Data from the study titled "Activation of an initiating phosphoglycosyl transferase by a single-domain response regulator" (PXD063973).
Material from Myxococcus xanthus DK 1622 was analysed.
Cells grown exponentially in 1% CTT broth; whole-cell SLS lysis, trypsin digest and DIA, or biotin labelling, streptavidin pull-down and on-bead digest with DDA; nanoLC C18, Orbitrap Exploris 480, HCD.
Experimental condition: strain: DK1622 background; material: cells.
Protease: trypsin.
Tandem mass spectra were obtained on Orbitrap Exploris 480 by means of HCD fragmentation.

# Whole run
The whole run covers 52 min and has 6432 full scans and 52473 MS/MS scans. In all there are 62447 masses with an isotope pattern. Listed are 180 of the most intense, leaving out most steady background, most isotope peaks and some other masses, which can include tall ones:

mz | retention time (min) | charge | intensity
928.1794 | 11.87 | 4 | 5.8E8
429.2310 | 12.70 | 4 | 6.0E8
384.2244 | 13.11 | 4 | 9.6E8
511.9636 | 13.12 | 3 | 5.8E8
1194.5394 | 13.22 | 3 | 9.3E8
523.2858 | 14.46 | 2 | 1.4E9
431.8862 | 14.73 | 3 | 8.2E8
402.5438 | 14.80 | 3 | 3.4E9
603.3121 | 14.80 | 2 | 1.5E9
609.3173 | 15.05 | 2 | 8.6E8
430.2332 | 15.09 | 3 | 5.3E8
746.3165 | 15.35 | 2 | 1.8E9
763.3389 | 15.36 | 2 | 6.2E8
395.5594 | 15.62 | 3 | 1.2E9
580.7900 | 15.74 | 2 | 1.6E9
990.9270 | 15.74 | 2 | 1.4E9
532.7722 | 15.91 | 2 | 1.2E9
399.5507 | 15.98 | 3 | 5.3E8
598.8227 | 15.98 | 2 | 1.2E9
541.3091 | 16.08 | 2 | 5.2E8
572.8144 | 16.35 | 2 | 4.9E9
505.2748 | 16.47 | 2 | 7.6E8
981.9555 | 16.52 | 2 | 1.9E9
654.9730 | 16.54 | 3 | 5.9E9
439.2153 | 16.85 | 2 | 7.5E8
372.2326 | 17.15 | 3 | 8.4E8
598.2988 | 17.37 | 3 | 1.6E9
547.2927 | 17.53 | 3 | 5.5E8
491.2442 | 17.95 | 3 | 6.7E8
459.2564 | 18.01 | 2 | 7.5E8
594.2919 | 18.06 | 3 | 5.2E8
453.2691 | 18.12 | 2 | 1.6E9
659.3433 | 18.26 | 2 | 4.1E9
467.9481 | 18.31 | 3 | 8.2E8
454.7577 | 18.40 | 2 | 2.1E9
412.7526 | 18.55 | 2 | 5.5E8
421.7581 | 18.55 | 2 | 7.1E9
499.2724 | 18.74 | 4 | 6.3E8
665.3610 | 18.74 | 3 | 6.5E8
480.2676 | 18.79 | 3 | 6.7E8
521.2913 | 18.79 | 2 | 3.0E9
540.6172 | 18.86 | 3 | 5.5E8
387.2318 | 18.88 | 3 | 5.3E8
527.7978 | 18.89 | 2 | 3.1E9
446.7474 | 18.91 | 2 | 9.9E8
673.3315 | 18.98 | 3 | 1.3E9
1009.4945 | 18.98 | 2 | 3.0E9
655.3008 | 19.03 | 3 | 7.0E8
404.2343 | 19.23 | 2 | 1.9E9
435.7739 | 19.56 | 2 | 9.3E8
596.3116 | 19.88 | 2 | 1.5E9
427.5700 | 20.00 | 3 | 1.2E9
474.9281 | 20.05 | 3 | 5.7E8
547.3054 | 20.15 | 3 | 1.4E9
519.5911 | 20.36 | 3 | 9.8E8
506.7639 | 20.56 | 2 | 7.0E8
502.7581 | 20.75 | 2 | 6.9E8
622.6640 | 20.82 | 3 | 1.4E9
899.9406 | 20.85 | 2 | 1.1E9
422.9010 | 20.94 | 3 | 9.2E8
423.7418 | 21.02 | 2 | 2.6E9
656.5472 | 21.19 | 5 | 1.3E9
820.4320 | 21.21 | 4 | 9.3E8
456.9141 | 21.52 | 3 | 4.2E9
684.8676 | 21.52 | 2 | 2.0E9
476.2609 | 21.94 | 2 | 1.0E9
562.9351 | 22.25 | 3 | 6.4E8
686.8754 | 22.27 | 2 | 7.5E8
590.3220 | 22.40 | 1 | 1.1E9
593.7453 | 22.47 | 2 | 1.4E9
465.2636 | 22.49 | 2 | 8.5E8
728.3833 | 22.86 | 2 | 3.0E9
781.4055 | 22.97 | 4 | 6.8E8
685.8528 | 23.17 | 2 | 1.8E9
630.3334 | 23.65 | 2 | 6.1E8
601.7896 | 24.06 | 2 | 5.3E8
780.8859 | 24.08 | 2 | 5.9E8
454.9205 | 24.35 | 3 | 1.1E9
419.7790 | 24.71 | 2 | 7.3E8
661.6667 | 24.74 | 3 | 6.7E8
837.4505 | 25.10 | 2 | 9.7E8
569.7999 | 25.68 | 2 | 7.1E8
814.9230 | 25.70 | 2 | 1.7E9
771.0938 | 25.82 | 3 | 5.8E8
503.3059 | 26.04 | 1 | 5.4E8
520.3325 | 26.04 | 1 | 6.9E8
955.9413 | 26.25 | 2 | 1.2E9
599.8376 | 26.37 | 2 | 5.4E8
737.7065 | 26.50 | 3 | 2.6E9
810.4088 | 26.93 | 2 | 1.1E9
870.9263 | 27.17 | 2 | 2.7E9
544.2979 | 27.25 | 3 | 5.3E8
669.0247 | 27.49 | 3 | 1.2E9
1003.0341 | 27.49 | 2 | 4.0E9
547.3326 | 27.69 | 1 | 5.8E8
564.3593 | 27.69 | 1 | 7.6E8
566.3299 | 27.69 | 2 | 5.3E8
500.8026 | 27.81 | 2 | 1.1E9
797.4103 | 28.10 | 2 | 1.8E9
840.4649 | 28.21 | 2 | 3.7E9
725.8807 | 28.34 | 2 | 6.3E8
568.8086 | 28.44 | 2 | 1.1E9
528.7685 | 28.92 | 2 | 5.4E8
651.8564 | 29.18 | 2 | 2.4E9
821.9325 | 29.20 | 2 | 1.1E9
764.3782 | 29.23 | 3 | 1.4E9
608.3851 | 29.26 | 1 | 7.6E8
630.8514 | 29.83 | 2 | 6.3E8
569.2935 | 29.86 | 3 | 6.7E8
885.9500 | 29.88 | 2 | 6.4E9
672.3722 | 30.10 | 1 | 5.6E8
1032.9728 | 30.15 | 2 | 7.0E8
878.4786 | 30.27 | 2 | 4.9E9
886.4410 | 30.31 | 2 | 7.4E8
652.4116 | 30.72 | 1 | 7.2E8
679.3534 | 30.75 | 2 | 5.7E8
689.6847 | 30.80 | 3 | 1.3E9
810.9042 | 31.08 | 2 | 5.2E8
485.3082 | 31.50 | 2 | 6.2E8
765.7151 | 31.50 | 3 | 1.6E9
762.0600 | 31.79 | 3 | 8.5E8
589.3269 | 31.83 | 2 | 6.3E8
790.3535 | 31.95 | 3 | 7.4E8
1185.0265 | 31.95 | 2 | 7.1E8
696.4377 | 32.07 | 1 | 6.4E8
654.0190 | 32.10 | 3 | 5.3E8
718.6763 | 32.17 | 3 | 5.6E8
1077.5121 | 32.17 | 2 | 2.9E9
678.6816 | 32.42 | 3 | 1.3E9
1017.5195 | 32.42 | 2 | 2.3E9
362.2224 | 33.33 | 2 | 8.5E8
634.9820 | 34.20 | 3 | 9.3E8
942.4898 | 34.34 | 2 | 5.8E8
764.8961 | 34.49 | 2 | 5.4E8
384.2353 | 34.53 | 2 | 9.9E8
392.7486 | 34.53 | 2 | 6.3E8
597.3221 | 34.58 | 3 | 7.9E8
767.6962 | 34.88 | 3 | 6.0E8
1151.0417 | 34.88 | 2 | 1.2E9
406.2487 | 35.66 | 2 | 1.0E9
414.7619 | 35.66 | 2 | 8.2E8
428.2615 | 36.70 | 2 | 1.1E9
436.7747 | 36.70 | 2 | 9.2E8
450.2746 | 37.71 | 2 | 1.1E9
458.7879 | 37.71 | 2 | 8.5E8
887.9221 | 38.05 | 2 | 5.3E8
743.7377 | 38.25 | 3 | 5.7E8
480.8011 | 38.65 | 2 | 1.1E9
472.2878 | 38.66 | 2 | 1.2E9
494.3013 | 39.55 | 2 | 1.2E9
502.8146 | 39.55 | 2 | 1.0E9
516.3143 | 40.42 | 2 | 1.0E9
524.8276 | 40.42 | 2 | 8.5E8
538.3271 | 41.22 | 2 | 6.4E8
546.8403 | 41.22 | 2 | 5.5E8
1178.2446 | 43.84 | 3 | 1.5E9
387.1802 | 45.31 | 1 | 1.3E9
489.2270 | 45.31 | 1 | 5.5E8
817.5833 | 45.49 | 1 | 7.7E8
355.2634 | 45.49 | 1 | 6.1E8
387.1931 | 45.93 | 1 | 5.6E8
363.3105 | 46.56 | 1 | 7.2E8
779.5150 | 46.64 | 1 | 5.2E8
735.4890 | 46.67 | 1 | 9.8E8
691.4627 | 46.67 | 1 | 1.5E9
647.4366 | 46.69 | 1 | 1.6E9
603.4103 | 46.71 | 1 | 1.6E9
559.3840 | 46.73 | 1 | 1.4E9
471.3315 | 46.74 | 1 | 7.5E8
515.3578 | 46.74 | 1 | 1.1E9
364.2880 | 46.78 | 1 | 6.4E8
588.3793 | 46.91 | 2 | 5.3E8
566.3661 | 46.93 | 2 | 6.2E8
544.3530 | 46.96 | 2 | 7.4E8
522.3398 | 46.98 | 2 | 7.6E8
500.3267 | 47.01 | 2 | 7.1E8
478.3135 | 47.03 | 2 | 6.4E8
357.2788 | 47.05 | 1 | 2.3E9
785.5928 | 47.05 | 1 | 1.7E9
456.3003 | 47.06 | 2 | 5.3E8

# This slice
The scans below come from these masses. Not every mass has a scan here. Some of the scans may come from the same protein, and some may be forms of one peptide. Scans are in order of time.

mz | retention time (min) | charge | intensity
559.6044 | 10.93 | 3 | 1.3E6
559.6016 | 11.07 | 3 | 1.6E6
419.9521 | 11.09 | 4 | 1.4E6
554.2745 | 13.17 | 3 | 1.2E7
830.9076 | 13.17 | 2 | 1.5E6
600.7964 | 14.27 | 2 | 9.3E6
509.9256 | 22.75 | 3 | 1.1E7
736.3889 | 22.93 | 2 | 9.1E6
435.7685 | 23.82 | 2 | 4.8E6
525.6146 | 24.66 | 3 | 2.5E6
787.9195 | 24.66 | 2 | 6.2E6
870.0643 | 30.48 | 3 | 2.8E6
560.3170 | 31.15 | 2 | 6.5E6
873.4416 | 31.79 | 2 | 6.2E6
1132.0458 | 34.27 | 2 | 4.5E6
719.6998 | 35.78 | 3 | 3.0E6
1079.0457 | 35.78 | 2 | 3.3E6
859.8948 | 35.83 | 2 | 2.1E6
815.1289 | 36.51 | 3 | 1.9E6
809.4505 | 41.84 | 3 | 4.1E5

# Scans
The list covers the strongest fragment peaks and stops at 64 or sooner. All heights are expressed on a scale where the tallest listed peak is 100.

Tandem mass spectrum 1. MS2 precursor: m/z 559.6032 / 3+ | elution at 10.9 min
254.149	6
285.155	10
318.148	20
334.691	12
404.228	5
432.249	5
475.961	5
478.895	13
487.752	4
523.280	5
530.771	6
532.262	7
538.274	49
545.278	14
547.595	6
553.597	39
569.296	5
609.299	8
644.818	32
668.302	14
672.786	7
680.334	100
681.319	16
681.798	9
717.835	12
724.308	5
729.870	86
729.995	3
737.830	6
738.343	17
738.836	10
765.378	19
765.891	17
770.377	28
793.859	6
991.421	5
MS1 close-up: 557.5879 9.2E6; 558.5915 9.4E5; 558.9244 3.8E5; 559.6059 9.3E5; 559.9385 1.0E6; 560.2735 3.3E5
Assignments: b3-64 at 254.149 | b3 at 318.148 | y4 at 404.228 | y9(2+) at 487.752 | prec-64(3+) at 538.274 | prec-18(3+) at 553.597 | y11(2+) at 609.299 | y12(2+) at 644.818 | y13(2+) at 680.334 | y14(2+) at 729.870 | y15(2+) at 765.378
Leading candidate: M(+15.99)AVAANERDEAVASAR (0.90)

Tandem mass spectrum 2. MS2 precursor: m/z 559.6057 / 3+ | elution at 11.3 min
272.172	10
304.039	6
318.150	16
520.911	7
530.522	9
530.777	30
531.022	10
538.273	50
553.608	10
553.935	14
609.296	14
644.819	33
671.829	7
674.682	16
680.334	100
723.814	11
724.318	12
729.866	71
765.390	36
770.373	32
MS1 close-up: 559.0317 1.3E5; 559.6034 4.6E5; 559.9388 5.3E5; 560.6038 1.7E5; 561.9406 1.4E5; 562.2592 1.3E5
Same precursor as scan 1 and at about the same time. Shared peaks include scan 1's b3, y11(2+), y12(2+), y13(2+), y14(2+) and y15(2+).
Assignments: b3 at 318.150 | prec-64(3+) at 538.273 | prec-18(3+) at 553.608 | prec-17(3+) at 553.935 | y11(2+) at 609.296 | y12(2+) at 644.819 | y13-17(2+) at 671.829 | y13(2+) at 680.334 | y14(2+) at 729.866 | y15(2+) at 765.390
Leading candidate: M(+15.99)AVAANERDEAVASAR (0.90)

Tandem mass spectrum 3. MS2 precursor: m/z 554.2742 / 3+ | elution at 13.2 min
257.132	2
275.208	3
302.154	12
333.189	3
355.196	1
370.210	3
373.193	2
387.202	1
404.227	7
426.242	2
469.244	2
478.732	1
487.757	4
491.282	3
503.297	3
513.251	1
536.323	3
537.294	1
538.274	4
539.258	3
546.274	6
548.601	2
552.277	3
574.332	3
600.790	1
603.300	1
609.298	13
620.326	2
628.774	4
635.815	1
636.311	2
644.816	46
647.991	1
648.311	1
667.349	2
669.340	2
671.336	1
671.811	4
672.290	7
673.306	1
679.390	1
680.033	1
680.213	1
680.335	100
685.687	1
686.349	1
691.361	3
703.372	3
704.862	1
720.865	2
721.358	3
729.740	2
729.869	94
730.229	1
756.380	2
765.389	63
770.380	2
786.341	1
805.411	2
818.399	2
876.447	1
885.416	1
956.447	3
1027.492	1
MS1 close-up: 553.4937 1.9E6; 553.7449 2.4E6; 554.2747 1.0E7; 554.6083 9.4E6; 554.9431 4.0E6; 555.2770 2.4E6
Compared with scan 1, the neutral mass is about 15.99 Da lighter. Shared peaks include that scan's y4, y9(2+), y11(2+), y12(2+), y13(2+), y14(2+) and y15(2+). Shifted by that mass: scan 1's b3 to 302.154.
Assignments: b3 at 302.154 | y3 at 333.189 | b4 at 373.193 | y4-17 at 387.202 | y4 at 404.227 | y9(2+) at 487.757 | y5 at 503.297 | prec-17(3+) at 548.601 | y10(2+) at 552.277 | y6 at 574.332 | y11-17(2+) at 600.790 | y11(2+) at 609.298 | y12-18(2+) at 635.815 | y12(2+) at 644.816 | y13-18(2+) at 671.336 | y13(2+) at 680.335 | y7-17 at 686.349 | y7 at 703.372 | y14-18(2+) at 720.865 | y14-17(2+) at 721.358 | y14(2+) at 729.869 | y15-18(2+) at 756.380 | y15(2+) at 765.389 | y8 at 818.399
Leading candidate: MAVAANERDEAVASAR (0.99)

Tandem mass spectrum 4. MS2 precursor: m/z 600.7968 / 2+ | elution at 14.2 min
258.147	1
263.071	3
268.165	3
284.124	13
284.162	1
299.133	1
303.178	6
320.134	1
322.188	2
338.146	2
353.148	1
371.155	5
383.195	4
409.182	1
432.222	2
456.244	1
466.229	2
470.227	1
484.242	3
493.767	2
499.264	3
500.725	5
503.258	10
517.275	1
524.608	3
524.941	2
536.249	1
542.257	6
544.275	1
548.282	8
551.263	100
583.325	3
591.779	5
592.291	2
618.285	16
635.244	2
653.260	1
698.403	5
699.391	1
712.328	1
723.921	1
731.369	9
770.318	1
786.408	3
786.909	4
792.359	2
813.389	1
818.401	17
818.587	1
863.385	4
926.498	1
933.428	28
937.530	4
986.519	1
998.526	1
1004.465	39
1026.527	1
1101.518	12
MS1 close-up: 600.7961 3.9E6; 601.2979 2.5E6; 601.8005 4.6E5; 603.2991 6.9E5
Assignments: b3 at 268.165 | int(PAD) at 284.124 | y3 at 303.178 | int(PADS) at 371.155 | b4 at 383.195 | y4 at 432.222 | b5 at 470.227 | int(PADSL) at 484.242 | y5 at 503.258 | y11-18(2+) at 542.257 | y11(2+) at 551.263 | y6 at 618.285 | y7 at 731.369 | y8 at 818.401 | y9 at 933.428 | y10 at 1004.465 | y11 at 1101.518
Leading candidate: VPADSLDAEGAR (0.99)

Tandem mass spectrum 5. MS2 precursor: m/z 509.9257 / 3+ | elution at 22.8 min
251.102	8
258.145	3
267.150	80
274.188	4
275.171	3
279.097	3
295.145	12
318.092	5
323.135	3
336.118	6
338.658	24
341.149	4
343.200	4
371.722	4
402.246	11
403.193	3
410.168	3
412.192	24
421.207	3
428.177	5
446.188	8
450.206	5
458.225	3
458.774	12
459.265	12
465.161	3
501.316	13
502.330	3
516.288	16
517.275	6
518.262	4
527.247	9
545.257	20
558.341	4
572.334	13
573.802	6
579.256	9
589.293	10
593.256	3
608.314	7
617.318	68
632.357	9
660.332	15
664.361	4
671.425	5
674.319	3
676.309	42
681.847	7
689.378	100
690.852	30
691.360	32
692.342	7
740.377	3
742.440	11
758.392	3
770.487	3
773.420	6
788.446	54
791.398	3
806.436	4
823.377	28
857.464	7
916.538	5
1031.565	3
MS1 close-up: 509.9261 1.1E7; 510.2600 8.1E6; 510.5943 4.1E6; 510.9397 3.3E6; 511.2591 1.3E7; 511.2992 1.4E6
Assignments: a2 at 267.150 | y2 at 274.188 | b2 at 295.145 | int(SDD) at 318.092 | int(DKV) at 343.200 | y3 at 402.246 | int(SDDK) at 446.188 | int(DDKV) at 458.225 | y8(2+) at 458.774 | int(FSDD) at 465.161 | y4 at 501.316 | y9(2+) at 516.288 | y10(2+) at 573.802 | y11-18(2+) at 608.314 | y11(2+) at 617.318 | y5 at 632.357 | y12-18(2+) at 681.847 | y6 at 689.378 | y12(2+) at 690.852 | y12(2+)+i at 691.360 | y7 at 788.446 | y8 at 916.538 | y9 at 1031.565
Leading candidate: FFSDDKVGMVQVR (0.99)

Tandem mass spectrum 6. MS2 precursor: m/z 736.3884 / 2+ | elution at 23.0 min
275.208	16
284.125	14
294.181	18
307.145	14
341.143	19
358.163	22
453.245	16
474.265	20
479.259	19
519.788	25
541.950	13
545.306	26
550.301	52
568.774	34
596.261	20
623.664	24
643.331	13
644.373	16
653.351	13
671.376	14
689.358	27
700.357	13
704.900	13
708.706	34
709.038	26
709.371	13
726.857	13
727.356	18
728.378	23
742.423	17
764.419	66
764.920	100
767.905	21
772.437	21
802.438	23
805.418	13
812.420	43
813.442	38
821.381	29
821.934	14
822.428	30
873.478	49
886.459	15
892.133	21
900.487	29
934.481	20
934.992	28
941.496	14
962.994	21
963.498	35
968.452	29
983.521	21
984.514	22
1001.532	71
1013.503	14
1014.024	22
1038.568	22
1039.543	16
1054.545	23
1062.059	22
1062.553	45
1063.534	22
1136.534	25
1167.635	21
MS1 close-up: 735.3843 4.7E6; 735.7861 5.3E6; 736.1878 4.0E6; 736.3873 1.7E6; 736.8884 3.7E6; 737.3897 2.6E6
Assignments: b3 at 358.163 | y4 at 474.265 | y5 at 545.306 | y6 at 644.373 | b6 at 700.357 | y7 at 772.437 | y8 at 900.487 | y9-18 at 983.521 | y9-17 at 984.514 | y9 at 1001.532
Leading candidate: VEELTQQVAGLER (0.99)

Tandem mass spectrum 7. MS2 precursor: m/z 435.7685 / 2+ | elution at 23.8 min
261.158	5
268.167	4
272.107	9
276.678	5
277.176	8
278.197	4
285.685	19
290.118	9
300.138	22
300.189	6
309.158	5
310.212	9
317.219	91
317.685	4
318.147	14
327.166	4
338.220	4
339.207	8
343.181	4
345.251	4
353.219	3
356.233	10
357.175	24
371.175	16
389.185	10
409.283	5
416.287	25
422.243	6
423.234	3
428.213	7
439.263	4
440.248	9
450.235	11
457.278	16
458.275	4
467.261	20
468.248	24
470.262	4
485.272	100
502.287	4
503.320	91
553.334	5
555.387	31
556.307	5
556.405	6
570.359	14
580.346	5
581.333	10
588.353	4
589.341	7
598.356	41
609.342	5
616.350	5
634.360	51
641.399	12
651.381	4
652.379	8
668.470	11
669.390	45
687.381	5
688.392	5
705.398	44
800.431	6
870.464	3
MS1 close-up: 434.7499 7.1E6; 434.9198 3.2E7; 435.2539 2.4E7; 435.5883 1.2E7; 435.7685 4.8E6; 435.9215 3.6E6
Assignments: y5(2+) at 278.197 | y3 at 345.251 | y5 at 555.387 | y6 at 668.470
Leading candidate: SDLPLVVK (0.35)
Looks chimeric with: KLNEIAMSVIGK, charge 3, m/z 434.92; its peaks: y3 at 317.219 | y4 at 416.287 | b4 at 485.272 | y5 at 503.320 | b5 at 598.356 | y6 at 634.360 | b6 at 669.390 | y7 at 705.398 | b7 at 800.431

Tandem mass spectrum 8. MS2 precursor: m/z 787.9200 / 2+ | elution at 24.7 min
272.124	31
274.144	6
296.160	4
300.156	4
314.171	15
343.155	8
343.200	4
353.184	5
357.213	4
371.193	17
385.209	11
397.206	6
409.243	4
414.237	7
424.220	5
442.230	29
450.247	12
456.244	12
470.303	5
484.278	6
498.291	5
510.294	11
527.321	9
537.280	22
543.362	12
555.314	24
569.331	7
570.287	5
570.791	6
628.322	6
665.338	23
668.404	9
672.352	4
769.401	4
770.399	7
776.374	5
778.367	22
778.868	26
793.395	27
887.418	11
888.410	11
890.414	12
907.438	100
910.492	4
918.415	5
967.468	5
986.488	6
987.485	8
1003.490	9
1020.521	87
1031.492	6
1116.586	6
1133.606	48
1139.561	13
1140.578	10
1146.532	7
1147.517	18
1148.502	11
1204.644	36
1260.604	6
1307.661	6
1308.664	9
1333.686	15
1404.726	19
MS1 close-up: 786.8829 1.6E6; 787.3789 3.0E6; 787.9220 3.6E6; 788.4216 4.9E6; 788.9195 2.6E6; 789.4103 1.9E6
Assignments: int(AEA) at 272.124 | int(EAL-18) at 296.160 | int(VAE) at 300.156 | int(EAL) at 314.171 | a4 at 343.200 | b4-18 at 353.184 | b4 at 371.193 | int(AEAL) at 385.209 | a5 at 414.237 | b5-18 at 424.220 | b5 at 442.230 | y4 at 450.247 | a6 at 527.321 | y5 at 537.280 | b6 at 555.314 | y6 at 665.338 | b7 at 668.404 | y7-17 at 776.374 | y7 at 793.395 | y8-17 at 890.414 | y8 at 907.438 | b9 at 910.492 | y9-17 at 1003.490 | y9 at 1020.521 | y10-17 at 1116.586 | y10 at 1133.606 | y11 at 1204.644 | y12 at 1333.686 | y13 at 1404.726
Leading candidate: AVAEALLNQQSGFAR (0.99)

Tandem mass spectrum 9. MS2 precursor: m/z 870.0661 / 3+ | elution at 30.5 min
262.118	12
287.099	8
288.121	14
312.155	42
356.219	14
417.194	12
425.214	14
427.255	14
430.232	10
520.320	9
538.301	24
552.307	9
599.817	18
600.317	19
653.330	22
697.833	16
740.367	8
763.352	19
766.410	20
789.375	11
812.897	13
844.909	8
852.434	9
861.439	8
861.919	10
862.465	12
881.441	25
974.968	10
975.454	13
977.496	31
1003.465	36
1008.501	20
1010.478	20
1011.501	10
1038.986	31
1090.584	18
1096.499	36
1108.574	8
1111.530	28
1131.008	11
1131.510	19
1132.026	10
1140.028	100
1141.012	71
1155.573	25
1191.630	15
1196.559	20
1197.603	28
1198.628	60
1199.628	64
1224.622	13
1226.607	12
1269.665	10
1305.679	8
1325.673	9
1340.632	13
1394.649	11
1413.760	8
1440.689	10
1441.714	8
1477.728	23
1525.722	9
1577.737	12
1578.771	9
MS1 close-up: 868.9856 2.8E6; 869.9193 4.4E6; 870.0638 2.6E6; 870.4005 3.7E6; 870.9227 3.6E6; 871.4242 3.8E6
Assignments: b3-18 at 312.155 | b4 at 417.194 | y3 at 425.214 | y4 at 538.301 | y5 at 653.330 | y6 at 766.410 | y13(2+) at 789.375 | y14-17(2+) at 844.909 | y7 at 881.441 | y16(2+) at 974.968 | y17(2+) at 1003.465 | y8 at 1010.478 | y18(2+) at 1038.986 | y19(2+) at 1096.499 | y9 at 1111.530 | y20-18(2+) at 1131.008 | y20-17(2+) at 1131.510 | y20(2+) at 1140.028 | y21(2+) at 1196.559 | y10 at 1224.622 | y11 at 1325.673 | y12 at 1440.689 | y13 at 1577.737
Leading candidate: DTISDAGGWQHDTLTEDLDLSYR (0.99)
Looks chimeric with: SEALNAFGNDAVYIEK, charge 2, m/z 870.92; its peaks: b3 at 288.121 | y4 at 552.307 | y9 at 1008.501 | y10 at 1155.573 | y11 at 1226.607

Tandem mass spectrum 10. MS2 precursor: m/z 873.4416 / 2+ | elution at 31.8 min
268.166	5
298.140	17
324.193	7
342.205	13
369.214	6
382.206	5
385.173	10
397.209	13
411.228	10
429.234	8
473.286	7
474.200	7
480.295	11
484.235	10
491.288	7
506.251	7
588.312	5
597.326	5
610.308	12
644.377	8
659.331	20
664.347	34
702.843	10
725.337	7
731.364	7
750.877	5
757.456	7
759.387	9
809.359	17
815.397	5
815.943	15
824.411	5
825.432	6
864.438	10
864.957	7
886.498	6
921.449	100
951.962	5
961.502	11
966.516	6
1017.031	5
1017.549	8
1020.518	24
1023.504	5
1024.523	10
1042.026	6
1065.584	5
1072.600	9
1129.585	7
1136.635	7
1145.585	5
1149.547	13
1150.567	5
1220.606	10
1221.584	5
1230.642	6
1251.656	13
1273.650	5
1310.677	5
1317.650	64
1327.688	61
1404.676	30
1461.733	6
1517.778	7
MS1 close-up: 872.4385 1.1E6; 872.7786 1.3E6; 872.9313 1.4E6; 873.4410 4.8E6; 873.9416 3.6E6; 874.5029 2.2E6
Assignments: int(PAE) at 298.140 | b3-18 at 324.193 | b3 at 342.205 | int(ISPA) at 369.214 | int(SPAE) at 385.173 | int(PAEV) at 397.209 | b4-18 at 411.228 | b4 at 429.234 | b6 at 597.326 | y5 at 610.308 | y12(2+) at 659.331 | y13(2+) at 702.843 | y6 at 725.337 | y14-17(2+) at 750.877 | y14(2+) at 759.387 | y7 at 824.411 | b8 at 825.432 | prec-18(2+) at 864.438 | y8 at 921.449 | y9 at 1020.518 | y10 at 1149.547 | y11 at 1220.606 | y12 at 1317.650 | y13 at 1404.676 | y14 at 1517.778
Leading candidate: EVISPAEVPVDMNAFK (0.99)

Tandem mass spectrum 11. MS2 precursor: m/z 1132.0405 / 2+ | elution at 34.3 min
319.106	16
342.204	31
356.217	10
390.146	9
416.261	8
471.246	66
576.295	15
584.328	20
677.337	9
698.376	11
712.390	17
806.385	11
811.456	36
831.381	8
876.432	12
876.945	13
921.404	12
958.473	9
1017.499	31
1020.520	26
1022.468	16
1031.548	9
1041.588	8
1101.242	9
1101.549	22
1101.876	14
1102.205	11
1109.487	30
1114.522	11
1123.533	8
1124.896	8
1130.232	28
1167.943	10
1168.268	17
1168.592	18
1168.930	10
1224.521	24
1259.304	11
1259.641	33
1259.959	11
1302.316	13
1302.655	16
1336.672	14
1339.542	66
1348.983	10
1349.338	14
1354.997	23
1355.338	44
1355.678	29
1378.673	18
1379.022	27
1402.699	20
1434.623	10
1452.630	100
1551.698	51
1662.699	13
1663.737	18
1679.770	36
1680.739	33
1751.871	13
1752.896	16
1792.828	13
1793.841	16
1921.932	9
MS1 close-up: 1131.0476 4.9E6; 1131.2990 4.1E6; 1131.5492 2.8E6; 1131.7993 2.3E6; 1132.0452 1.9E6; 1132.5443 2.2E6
Assignments: int(TC(+57.02)G) at 319.106 | b3 at 342.204 | int(LLE) at 356.217 | y4 at 416.261 | b4 at 471.246 | y5 at 576.295 | b5 at 584.328 | y6 at 677.337 | b6 at 712.390 | y7 at 806.385 | b7 at 811.456 | y15-18(2+) at 831.381 | y8 at 921.404 | y9 at 1022.468 | y10 at 1109.487 | prec-17(2+) at 1123.533 | y11 at 1224.521 | y12 at 1339.542 | y13-18 at 1434.623 | y13 at 1452.630 | y14 at 1551.698 | y15 at 1679.770 | y16 at 1792.828 | y16+i at 1793.841
Leading candidate: DLLEIQVLDDSTDETC(+57.02)GIAR (0.99)

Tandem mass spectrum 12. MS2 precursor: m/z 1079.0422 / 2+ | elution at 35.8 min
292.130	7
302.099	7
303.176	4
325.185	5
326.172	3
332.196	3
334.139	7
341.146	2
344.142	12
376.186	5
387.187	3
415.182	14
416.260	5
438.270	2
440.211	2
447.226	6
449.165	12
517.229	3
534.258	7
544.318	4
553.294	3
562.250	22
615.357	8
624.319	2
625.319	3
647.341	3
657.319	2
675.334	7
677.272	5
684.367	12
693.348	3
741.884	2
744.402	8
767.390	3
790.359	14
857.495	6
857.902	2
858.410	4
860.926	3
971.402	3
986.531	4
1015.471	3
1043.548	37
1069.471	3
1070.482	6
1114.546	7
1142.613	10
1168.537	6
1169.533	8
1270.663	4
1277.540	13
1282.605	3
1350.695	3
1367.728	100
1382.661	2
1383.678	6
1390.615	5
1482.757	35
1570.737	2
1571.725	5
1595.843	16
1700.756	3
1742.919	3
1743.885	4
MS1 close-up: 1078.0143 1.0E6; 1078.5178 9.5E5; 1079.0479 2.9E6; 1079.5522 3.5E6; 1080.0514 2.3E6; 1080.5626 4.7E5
Assignments: int(DDA) at 302.099 | y2 at 303.176 | int(PQV) at 325.185 | int(LDP) at 326.172 | int(AFL) at 332.196 | int(DAF) at 334.139 | int(DPQ) at 341.146 | b3 at 344.142 | int(FLD) at 376.186 | a4 at 387.187 | b4 at 415.182 | y3 at 416.260 | int(DPQV) at 440.211 | int(DAFL) at 447.226 | int(DDAF) at 449.165 | a5 at 534.258 | y4 at 544.318 | b5 at 562.250 | y5 at 615.357 | a6 at 647.341 | b6-18 at 657.319 | b6 at 675.334 | y12(2+) at 684.367 | y13(2+) at 741.884 | y6 at 744.402 | b7 at 790.359 | y7 at 857.495 | y8 at 986.531 | b9 at 1015.471 | y9 at 1043.548 | b10 at 1114.546 | y10 at 1142.613 | y11 at 1270.663 | b12-18 at 1282.605 | y12-17 at 1350.695 | y12 at 1367.728 | y13 at 1482.757 | y14 at 1595.843 | y15 at 1742.919
Leading candidate: LDDAFLDPQVGEIEAQLQR (0.99)

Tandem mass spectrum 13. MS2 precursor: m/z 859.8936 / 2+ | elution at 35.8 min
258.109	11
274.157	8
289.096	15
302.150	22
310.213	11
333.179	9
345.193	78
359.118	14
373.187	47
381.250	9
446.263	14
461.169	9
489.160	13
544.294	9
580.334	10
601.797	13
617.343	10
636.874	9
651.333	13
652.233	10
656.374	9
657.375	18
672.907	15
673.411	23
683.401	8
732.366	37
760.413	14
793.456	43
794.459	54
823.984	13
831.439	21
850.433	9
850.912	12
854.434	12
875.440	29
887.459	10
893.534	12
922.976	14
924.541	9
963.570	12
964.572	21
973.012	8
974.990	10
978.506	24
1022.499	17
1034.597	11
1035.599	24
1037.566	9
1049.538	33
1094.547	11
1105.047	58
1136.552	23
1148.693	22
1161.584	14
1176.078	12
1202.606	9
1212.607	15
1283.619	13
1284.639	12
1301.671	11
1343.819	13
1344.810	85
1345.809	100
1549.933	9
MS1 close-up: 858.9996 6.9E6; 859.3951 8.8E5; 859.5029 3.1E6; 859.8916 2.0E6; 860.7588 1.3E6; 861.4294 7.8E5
Assignments: b3 at 289.096 | y7 at 760.413 | y8 at 875.440 | y9 at 1022.499 | y10 at 1136.552 | y11 at 1283.619
Leading candidate: AGC(+57.02)FFNFN(+0.98)GTAGIWR (0.90)

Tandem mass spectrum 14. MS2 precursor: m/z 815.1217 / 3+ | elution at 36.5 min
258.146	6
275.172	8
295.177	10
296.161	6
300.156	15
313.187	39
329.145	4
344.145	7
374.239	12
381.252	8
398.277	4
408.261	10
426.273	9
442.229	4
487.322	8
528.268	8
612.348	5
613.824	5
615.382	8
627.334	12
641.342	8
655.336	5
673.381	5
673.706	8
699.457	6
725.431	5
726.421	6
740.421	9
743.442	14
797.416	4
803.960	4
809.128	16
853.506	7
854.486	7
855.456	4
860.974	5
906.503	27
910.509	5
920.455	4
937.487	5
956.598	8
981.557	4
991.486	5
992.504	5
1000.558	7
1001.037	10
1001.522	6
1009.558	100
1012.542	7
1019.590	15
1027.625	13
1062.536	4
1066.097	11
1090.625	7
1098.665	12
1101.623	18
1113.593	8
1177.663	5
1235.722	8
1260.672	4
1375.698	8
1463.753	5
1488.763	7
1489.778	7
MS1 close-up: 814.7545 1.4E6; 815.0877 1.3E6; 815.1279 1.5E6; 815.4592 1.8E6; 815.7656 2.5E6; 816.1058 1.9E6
Assignments: int(SAV) at 258.146 | b3-18 at 295.177 | b3-17 at 296.161 | b3 at 313.187 | a4 at 398.277 | b4-18 at 408.261 | b4 at 426.273 | int(PTVDLE) at 655.336 | y13-18(2+) at 673.381 | y6 at 699.457 | prec-18(3+) at 809.128 | y16(2+) at 860.974 | y17(2+) at 910.509 | y9 at 956.598 | y19-18(2+) at 1000.558 | y19-17(2+) at 1001.037 | y19(2+) at 1009.558 | y10 at 1027.625 | y20(2+) at 1066.097 | y11 at 1098.665 | y21(2+) at 1101.623 | y12 at 1235.722
Leading candidate: QLAIPTVDLEQHAASAVVLQALR (0.90)

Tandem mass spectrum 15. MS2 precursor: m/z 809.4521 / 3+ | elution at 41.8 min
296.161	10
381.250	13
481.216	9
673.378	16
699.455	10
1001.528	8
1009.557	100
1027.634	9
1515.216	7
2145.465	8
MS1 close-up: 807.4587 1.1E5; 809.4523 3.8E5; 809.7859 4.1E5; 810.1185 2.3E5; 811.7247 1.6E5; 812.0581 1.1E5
Compared with scan 14, the neutral mass is about 17.01 Da lighter. The peaks in common include that scan's y6, y10 and y19(2+).
Assignments: b3 at 296.161 | y13-18(2+) at 673.378 | y6 at 699.455 | y19(2+) at 1009.557 | y10 at 1027.634
Leading candidate: (-17.03)-QLAIPTVDLEQHAASAVVLQALR (0.60)

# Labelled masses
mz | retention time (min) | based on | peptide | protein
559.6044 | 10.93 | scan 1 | M(+15.99)AVAANERDEAVASAR | Uncharacterized protein (Q1D615)
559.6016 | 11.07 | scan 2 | M(+15.99)AVAANERDEAVASAR | Uncharacterized protein (Q1D615)
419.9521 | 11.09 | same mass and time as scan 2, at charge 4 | M(+15.99)AVAANERDEAVASAR | Uncharacterized protein (Q1D615)
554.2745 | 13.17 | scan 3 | MAVAANERDEAVASAR | Uncharacterized protein (Q1D615)
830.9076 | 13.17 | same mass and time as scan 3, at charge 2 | MAVAANERDEAVASAR | Uncharacterized protein (Q1D615)
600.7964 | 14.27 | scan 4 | VPADSLDAEGAR | Uncharacterized protein (Q1D615)
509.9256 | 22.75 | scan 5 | FFSDDKVGMVQVR | Glycosyl transferase, group 2 (Q1D0E6)
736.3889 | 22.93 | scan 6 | VEELTQQVAGLER | General secretory system II protein E, N-terminal domain protein (Q1D5Q5)
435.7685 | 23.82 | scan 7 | SDLPLVVK (only a guess) | Glycosyl transferase, group 2 (Q1D0E6), if the peptide is right
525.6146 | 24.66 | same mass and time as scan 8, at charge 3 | AVAEALLNQQSGFAR | Glycosyl transferase, group 2 (Q1D0E6)
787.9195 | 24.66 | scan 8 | AVAEALLNQQSGFAR | Glycosyl transferase, group 2 (Q1D0E6)
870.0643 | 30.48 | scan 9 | DTISDAGGWQHDTLTEDLDLSYR | Glycosyl transferase, group 2 (Q1D0E6)
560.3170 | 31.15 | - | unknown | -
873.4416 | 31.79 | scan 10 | EVISPAEVPVDMNAFK | Glycosyl transferase, group 2 (Q1D0E6)
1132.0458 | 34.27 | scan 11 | DLLEIQVLDDSTDETC(+57.02)GIAR | Glycosyl transferase, group 2 (Q1D0E6)
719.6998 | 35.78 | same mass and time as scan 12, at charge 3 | LDDAFLDPQVGEIEAQLQR | Uncharacterized protein (Q1D615)
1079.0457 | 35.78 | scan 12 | LDDAFLDPQVGEIEAQLQR | Uncharacterized protein (Q1D615)
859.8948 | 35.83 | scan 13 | AGC(+57.02)FFNFN(+0.98)GTAGIWR | Glycosyl transferase, group 2 (Q1D0E6)
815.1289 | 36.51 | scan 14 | QLAIPTVDLEQHAASAVVLQALR | General secretory system II protein E, N-terminal domain protein (Q1D5Q5)
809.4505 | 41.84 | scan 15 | (-17.03)-QLAIPTVDLEQHAASAVVLQALR (uncertain) | General secretory system II protein E, N-terminal domain protein (Q1D5Q5), if the peptide is right

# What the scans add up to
- Scans 1, 2, 3, 4 and 12: 3 peptides of Uncharacterized protein (MXAN_3723, Q1D615). These scans cover residues 57-87 and 100-115 of its 242 residues.
- Scans 5, 8, 9, 10, 11 and 13: 6 peptides of Glycosyl transferase, group 2 (MXAN_5740, Q1D0E6). These scans cover residues 81-100, 161-173, 206-220, 222-244, 257-272 and 395-409 of its 507 residues. Scan 7 may belong here too.
- Scans 6 and 14: 2 peptides of General secretory system II protein E, N-terminal domain protein (MXAN_3836, Q1D5Q5). These scans cover residues 123-145 and 264-276 of its 308 residues. Scan 15 may belong here too.